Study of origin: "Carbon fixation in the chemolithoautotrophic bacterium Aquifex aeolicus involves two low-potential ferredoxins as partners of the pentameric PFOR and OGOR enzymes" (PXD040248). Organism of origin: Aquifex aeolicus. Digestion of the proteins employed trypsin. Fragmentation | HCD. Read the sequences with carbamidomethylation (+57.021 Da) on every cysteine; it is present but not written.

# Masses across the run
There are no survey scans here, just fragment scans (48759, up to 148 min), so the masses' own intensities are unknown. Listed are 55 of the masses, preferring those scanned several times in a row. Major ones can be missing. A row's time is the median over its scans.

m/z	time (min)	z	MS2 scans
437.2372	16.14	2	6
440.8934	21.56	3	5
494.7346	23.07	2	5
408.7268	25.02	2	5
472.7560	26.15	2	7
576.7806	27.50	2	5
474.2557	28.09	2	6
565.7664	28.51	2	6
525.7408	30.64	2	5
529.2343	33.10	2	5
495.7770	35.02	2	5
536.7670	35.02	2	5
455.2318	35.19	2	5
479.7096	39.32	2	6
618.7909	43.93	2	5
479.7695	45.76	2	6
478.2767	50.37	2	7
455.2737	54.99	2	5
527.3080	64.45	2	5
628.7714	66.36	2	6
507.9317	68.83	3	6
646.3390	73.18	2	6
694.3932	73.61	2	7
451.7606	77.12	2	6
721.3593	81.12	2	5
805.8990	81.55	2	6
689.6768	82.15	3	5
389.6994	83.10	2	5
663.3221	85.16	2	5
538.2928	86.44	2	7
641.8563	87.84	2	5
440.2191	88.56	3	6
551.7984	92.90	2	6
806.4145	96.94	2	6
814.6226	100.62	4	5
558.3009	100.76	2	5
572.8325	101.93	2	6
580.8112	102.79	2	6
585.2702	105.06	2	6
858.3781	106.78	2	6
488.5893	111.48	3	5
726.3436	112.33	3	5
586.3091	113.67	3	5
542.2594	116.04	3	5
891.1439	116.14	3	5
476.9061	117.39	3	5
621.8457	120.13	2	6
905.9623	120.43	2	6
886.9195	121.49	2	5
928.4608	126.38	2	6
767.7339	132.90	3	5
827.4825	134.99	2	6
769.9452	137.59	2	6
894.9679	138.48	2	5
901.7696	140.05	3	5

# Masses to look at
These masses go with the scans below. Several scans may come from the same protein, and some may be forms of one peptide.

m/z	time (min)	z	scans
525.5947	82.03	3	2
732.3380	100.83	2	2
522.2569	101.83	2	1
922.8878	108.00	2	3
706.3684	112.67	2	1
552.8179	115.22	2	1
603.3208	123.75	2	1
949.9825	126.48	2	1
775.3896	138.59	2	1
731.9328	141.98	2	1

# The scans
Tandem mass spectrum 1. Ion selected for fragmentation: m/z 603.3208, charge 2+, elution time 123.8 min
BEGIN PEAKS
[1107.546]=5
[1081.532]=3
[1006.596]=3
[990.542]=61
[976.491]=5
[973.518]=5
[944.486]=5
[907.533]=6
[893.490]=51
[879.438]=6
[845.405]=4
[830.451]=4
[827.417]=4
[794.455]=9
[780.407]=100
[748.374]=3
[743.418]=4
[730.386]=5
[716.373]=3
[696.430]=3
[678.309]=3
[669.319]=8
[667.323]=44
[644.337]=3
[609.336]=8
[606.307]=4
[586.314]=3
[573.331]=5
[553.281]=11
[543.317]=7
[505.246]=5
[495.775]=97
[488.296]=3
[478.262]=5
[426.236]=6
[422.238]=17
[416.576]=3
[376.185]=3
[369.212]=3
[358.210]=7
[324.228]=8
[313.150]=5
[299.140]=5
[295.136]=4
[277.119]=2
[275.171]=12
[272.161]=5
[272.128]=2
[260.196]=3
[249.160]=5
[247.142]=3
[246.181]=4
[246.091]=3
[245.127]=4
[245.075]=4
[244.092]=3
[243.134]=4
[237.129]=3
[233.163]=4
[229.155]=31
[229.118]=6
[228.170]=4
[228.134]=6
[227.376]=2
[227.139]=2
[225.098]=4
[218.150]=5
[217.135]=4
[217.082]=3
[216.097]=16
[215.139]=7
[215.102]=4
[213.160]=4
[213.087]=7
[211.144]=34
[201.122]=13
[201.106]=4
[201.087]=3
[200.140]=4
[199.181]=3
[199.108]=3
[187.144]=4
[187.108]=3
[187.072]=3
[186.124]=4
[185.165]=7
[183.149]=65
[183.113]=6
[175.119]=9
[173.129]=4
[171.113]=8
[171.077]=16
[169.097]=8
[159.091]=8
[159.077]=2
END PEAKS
Best match: SGAPLLNMFGAK - high, 99%
Protein: Aspartate carbamoyltransferase catalytic subunit (pyrB, O66726)
Ion assignments:
169.097	int AP
183.149	int PL-CO
200.140	y2-H2O
201.122	y2-NH3
211.144	int PL
216.097	b3
218.150	y2
228.134	int LN
246.091	int NM
275.171	y3
295.136	b4-H2O
313.150	b4
324.228	int PLL
422.238	y4
426.236	b5
495.775	y9 2+
553.281	y5
667.323	y6
780.407	y7
893.490	y8
973.518	y9-NH3
990.542	y9

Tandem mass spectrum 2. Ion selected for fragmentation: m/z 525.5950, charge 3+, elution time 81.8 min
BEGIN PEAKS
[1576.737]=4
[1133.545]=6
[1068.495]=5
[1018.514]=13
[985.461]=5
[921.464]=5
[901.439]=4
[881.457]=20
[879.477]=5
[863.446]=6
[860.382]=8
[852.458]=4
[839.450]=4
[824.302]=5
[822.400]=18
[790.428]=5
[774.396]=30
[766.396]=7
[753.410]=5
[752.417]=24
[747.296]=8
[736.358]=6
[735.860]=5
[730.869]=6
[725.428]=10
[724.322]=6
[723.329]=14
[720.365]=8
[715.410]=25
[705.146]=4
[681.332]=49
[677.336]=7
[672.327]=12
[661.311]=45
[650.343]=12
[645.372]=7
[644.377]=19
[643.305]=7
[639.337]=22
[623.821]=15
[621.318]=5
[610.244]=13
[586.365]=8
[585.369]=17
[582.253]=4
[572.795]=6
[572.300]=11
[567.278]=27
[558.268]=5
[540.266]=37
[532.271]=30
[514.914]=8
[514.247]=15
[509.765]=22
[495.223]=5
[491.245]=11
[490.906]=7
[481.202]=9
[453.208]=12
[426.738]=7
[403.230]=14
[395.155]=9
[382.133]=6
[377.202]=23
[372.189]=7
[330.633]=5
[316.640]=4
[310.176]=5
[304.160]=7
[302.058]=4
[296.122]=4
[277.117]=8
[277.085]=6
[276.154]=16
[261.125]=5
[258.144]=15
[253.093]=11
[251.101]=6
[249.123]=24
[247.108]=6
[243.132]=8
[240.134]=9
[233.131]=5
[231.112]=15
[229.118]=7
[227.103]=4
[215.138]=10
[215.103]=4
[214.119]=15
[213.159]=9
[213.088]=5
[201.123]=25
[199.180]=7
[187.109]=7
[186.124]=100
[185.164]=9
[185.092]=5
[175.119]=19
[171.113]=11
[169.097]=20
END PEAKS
Best match: NVDIDHELVYTEK - high, 99%
Protein: Aspartate carbamoyltransferase catalytic subunit (pyrB, O66726)
Ion assignments:
186.124	a2
214.119	b2
258.144	y2-H2O
276.154	y2
377.202	y3
382.133	int DHE
481.202	int DIDH
495.223	int IDHE
509.765	y8 2+
540.266	y4
558.268	y9-H2O 2+
567.278	y9 2+
621.318	y5-H2O
623.821	y10 2+
639.337	y5
672.327	y11-H2O 2+
681.332	y11 2+
730.869	y12 2+
752.417	y6
863.446	y7-H2O
881.457	y7
1018.514	y8
1133.545	y9

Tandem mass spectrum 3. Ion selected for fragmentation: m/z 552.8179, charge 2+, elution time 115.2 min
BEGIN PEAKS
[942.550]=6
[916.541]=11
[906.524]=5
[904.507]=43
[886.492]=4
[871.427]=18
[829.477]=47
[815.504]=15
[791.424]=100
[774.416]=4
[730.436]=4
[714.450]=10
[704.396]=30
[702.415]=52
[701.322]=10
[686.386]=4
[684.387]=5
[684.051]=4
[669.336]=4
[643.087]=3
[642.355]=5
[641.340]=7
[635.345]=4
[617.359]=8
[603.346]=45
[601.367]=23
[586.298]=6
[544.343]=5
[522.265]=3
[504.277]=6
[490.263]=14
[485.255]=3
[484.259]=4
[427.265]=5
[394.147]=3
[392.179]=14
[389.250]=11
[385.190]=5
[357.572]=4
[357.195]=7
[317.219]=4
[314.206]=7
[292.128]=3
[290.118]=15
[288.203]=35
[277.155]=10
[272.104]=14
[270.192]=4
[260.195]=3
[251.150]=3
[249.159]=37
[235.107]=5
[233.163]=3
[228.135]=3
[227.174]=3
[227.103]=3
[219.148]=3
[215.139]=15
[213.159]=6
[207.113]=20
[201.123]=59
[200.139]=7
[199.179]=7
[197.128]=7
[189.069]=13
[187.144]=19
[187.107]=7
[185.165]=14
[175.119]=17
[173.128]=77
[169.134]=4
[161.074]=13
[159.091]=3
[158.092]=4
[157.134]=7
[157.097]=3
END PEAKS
Best match: SLISSLDLTR - high, 99%
Protein: Aspartate carbamoyltransferase catalytic subunit (pyrB, O66726)
Ion assignments:
158.092	y1-NH3
173.128	a2
175.119	y1
187.144	int LT-CO
197.128	int LT-H2O
199.179	int LI-CO
201.123	b2
215.139	int LT
227.174	int LI
314.206	b3
389.250	y3
504.277	y4
617.359	y5
686.386	y6-H2O
704.396	y6
791.424	y7
886.492	y8-H2O
904.507	y8
Likely co-fragmented peptide: YLDIGGGLGIK/2 at m/z 553.32, with y2 260.195, b2 277.155, y3 317.219, b3 392.179, y6 544.343, y7 601.367, y8 714.450, y9 829.477

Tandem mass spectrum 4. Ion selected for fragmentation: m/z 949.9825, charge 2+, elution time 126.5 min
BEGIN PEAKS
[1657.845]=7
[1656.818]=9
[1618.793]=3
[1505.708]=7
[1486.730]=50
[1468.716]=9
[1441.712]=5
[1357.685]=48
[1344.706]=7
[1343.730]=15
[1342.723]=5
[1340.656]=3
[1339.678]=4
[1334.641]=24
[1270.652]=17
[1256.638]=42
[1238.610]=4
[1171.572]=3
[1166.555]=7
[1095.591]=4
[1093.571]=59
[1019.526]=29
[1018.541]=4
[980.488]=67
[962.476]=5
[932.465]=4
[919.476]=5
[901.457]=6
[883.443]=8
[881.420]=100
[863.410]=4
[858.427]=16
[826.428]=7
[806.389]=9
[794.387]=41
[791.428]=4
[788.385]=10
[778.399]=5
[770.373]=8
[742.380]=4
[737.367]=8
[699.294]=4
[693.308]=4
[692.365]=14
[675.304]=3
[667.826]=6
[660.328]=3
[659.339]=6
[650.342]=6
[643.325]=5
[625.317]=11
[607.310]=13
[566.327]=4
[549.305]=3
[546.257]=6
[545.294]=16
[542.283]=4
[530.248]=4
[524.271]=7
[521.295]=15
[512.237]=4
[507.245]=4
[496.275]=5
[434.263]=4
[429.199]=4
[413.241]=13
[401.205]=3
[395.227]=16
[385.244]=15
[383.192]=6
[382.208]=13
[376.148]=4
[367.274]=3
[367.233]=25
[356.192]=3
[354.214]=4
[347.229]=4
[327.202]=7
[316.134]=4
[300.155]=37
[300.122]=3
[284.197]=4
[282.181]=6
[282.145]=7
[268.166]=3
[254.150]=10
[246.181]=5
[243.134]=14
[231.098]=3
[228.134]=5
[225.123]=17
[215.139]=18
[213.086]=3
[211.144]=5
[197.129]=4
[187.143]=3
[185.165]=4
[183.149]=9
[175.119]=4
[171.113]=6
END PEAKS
Best match: ELGIETYLVSGSESSTVK - high, 99%
Protein: Aspartate carbamoyltransferase catalytic subunit (pyrB, O66726)
Ion assignments:
171.113	int LG
213.086	int ET-H2O
215.139	a2
225.123	b2-H2O
231.098	int ET
243.134	b2
246.181	y2
282.145	b3-H2O
284.197	int LGI
300.155	b3
347.229	y3
385.244	a4
395.227	b4-H2O
401.205	int GIET
413.241	b4
434.263	y4
507.245	int IETY
521.295	y5
524.271	b5-H2O
542.283	b5
625.317	b6-H2O
643.325	b6
650.342	y6
737.367	y7
778.399	a7
788.385	b7-H2O
794.387	y8
806.389	b7
863.410	y9-H2O
881.420	y9
901.457	b8-H2O
919.476	b8
962.476	y10-H2O
980.488	y10
1018.541	b9
1093.571	y11
1238.610	y12-H2O
1256.638	y12
1339.678	y13-H2O
1340.656	y13-NH3
1357.685	y13
1468.716	y14-H2O
1486.730	y14
1656.818	y16
Likely co-fragmented peptide: LAPIGNPAM[Oxidation]PMVFPDSVK/2 at m/z 950.49, with b3 282.181, y5 545.294, b6 566.327, y6 692.365, y7 791.428, y9 1019.526, y10 1166.555, y12 1334.641, y14 1505.708, y15 1618.793

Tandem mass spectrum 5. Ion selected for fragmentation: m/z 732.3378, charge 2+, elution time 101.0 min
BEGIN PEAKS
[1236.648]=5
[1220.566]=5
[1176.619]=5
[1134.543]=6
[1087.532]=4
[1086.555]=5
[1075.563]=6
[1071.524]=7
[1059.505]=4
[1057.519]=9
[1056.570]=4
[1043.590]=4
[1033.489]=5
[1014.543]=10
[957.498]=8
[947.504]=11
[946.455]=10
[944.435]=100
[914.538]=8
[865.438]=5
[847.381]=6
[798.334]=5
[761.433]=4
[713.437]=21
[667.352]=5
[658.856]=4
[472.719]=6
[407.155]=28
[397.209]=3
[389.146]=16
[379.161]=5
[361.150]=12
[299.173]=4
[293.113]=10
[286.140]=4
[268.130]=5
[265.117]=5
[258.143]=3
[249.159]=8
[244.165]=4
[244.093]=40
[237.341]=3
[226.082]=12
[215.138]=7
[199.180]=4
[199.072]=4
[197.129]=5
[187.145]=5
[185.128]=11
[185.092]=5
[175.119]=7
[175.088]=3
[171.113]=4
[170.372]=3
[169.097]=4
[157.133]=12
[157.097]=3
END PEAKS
Best match: ENYIPSESSYFK - fairly high, 90%
Protein: Aspartate carbamoyltransferase catalytic subunit (pyrB, O66726)
Ion assignments:
157.097	int PS-CO
185.092	int PS
226.082	b2-H2O
244.093	b2
379.161	a3
389.146	b3-H2O
407.155	b3
472.719	y8 2+
847.381	y7
944.435	y8
1057.519	y9

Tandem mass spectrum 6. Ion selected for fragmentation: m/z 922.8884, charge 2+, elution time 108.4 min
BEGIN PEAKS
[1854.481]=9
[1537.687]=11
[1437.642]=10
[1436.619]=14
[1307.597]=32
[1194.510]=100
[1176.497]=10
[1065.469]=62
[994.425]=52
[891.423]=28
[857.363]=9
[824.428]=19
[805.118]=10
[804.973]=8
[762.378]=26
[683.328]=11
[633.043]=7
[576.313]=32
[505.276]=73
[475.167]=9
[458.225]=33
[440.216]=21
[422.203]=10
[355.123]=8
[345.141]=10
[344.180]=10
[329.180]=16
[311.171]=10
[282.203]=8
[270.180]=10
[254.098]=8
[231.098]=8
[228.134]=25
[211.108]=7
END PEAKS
Best match: none found

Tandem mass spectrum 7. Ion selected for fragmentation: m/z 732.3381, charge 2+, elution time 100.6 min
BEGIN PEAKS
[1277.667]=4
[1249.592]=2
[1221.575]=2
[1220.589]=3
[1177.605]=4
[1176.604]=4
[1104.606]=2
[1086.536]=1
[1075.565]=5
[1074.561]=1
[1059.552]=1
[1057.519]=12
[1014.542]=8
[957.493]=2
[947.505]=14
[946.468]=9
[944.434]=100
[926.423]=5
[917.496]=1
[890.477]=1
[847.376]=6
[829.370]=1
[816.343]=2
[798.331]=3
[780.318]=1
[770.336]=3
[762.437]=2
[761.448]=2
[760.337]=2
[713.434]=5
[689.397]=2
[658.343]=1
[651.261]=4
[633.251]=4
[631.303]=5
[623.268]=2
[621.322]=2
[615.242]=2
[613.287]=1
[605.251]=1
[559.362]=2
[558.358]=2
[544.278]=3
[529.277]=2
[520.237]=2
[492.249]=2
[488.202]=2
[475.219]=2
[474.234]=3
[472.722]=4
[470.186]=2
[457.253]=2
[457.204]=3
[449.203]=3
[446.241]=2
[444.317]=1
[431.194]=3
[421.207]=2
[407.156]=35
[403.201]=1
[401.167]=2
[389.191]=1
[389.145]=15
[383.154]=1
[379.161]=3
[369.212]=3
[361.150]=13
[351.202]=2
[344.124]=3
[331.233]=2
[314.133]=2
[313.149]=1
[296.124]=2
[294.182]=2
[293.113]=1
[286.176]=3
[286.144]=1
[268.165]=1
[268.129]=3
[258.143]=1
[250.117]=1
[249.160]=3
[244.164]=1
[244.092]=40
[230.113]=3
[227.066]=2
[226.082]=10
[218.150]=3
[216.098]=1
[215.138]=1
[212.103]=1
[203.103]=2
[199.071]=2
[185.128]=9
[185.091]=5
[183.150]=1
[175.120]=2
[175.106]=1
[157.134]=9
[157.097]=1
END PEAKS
Same precursor as scan 5 and at about the same time. The peaks in common include scan 5's b2, b3, y7, y8, y8 2+ and y9.
Best match: ENYIPSESSYFK - high, 99%
Protein: Aspartate carbamoyltransferase catalytic subunit (pyrB, O66726)
Ion assignments:
157.097	int PS-CO
185.091	int PS
216.098	a2
226.082	b2-H2O
227.066	b2-NH3
244.092	b2
294.182	y2
296.124	int PSE-H2O
314.133	int PSE
379.161	a3
389.145	b3-H2O
401.167	int PSES
407.156	b3
457.253	y3
472.722	y8 2+
520.237	b4
544.278	y4
613.287	y5-H2O
631.303	y5
651.261	int PSESSY
760.337	y6
816.343	b7-NH3
829.370	y7-H2O
847.376	y7
926.423	y8-H2O
944.434	y8
1057.519	y9
1220.589	y10

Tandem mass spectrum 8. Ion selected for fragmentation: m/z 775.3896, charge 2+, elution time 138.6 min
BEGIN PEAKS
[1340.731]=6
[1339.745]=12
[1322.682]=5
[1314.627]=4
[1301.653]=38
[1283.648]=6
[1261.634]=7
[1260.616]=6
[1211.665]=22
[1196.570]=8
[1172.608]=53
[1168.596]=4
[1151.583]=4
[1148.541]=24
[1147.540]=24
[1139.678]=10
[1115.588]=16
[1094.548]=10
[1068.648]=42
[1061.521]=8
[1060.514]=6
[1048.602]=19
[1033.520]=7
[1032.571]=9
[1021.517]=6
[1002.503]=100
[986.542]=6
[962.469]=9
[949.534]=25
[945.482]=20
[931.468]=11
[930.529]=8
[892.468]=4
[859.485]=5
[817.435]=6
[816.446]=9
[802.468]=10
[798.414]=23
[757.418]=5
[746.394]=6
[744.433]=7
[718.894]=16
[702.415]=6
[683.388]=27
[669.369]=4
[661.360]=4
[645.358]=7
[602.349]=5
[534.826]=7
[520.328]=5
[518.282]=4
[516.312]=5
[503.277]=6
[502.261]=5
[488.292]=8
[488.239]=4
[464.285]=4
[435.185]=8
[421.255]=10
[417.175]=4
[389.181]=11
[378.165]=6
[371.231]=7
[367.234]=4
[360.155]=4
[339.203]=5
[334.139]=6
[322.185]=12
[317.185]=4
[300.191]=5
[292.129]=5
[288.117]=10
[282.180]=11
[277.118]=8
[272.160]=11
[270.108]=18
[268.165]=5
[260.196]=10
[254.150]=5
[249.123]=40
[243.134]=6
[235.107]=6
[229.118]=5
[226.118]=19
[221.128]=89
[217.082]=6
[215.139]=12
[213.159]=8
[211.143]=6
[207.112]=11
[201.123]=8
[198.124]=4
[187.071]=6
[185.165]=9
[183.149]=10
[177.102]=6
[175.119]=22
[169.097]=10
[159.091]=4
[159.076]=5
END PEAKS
Best match: TFEGLGFDYVVFR - high, 99%
Protein: Aspartate carbamoyltransferase catalytic subunit (pyrB, O66726)
Ion assignments:
159.076	int EG-CO
175.119	y1
187.071	int EG
221.128	a2
249.123	b2
277.118	int FE
322.185	y2
334.139	int FEG
360.155	b3-H2O
378.165	b3
417.175	b4-H2O
421.255	y3
435.185	b4
520.328	y4
683.388	y5
798.414	y6
945.482	y7
1002.503	y8
1115.588	y9
1172.608	y10
1283.648	y11-H2O
1301.653	y11
Likely co-fragmented peptide: GFQGNLEPAVLYASEEVIEEK/3 at m/z 774.72, with y4 518.282, y6 746.394, y8 962.469, y10 1196.570

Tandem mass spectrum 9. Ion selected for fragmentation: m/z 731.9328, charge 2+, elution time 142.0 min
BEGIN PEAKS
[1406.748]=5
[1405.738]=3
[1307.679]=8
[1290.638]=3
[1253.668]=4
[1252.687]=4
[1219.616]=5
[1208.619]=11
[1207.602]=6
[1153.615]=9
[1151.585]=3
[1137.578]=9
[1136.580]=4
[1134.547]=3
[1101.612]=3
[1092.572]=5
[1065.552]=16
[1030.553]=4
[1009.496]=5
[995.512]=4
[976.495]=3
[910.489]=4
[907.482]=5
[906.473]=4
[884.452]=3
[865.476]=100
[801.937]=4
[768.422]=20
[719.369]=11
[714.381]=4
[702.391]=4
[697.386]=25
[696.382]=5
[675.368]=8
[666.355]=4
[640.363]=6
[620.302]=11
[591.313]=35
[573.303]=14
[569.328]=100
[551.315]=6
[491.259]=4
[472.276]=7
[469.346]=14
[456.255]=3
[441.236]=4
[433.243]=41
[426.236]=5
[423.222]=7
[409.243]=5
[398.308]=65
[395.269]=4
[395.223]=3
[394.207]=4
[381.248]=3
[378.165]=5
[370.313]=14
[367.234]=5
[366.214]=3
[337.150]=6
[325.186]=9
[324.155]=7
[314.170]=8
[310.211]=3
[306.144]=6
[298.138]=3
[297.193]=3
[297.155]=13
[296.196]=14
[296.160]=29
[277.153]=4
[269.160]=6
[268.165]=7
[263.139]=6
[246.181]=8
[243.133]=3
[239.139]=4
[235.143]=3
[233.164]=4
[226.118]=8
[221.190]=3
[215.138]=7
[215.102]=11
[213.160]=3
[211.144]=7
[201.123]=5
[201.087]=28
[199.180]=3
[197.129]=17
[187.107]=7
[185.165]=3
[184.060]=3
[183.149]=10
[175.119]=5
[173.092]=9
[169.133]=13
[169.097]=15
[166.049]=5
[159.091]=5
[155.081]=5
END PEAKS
Best match: no reliable match
Several fragments fit a peptide of similar m/z: VDVYLPVVVATEGFFVTHAK/3 at m/z 731.06, with b2 215.102, b3 314.170, y4 456.255, y6 702.391, y10 1136.580, y13 1405.738

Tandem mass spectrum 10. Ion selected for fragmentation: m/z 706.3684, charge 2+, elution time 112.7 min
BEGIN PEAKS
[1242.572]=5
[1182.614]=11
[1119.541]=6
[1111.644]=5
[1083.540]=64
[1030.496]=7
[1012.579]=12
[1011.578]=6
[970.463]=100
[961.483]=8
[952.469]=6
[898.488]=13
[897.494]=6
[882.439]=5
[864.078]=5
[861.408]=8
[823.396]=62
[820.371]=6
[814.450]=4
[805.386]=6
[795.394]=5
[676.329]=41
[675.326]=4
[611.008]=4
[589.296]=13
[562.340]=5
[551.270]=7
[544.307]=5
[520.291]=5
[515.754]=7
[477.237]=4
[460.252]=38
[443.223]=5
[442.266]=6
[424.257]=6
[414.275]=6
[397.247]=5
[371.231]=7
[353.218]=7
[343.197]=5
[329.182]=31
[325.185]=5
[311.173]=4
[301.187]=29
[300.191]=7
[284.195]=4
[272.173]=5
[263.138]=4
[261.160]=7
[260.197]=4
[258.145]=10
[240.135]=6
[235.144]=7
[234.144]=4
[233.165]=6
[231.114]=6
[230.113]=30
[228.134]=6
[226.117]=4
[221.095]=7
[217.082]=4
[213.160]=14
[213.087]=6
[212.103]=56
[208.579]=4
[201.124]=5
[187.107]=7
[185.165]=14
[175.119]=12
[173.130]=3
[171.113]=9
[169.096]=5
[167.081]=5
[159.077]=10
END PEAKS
Best match: ASAVLFFSEPSTR - fairly high, 90%
Protein: Aspartate carbamoyltransferase catalytic subunit (pyrB, O66726)
Ion assignments:
159.077	b2
171.113	int AV
175.119	y1
185.165	int VL-CO
212.103	b3-H2O
213.160	int VL
217.082	int SE
230.113	b3
233.165	int LF-CO
240.135	int SAV-H2O
258.145	int SAV
261.160	int LF
284.195	int AVL
301.187	a4
311.173	b4-H2O
329.182	b4
371.231	int SAVL
424.257	b5-H2O
442.266	b5
443.223	y4-NH3
460.252	y4
589.296	y5
676.329	y6
805.386	y7-H2O
823.396	y7
952.469	b9
970.463	y8
1083.540	y9
1182.614	y10

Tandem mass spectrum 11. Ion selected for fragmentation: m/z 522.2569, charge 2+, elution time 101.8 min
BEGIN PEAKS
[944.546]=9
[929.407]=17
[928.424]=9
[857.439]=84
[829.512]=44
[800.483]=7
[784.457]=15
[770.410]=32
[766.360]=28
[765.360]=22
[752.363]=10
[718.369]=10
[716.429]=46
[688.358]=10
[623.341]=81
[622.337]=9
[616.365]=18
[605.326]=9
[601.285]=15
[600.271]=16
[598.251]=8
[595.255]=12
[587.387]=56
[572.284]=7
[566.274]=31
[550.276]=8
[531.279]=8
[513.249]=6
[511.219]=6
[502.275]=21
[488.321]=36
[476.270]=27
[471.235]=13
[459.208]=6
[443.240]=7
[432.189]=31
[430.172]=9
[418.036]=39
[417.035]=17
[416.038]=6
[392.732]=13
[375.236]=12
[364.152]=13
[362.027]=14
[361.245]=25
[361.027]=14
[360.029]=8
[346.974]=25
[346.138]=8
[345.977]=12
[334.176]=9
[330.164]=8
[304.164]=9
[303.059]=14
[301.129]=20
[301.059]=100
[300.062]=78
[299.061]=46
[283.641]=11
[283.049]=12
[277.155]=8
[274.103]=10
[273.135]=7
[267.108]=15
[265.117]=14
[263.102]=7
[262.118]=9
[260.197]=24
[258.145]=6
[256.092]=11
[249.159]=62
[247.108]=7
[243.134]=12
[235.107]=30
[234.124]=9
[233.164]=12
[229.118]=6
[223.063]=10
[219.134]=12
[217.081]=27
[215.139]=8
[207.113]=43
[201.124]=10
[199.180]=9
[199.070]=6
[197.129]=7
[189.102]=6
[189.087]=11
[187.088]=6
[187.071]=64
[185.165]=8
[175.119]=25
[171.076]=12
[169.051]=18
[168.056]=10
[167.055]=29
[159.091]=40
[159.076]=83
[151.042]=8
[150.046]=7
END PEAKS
Best match: GESFFDTLK - high, 99%
Protein: Aspartate carbamoyltransferase catalytic subunit (pyrB, O66726)
Ion assignments:
159.076	a2
187.071	b2
256.092	b3-H2O
260.197	y2
274.103	b3
330.164	int DTL
346.138	int ESF-H2O
361.245	y3
364.152	int ESF
476.270	y4
511.219	int ESFF
513.249	parent-H2O 2+
605.326	y5-H2O
623.341	y5
770.410	y6
857.439	y7

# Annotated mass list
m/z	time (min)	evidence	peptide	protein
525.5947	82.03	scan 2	NVDIDHELVYTEK	pyrB
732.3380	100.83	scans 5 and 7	ENYIPSESSYFK	pyrB
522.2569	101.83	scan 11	GESFFDTLK	pyrB
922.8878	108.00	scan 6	unassigned	-
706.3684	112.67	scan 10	ASAVLFFSEPSTR	pyrB
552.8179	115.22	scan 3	SLISSLDLTR	pyrB
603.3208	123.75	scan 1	SGAPLLNMFGAK	pyrB
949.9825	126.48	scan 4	ELGIETYLVSGSESSTVK	pyrB
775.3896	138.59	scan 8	TFEGLGFDYVVFR	pyrB
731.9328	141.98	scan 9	unassigned	-

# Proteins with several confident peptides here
- Scans 1, 2, 3, 4, 5, 7, 8, 10 and 11: 8 peptides of Aspartate carbamoyltransferase catalytic subunit (pyrB, O66726). These scans cover residues 3-12, 35-47, 58-97, 163-174, 221-232 and 256-268 of its 291 residues.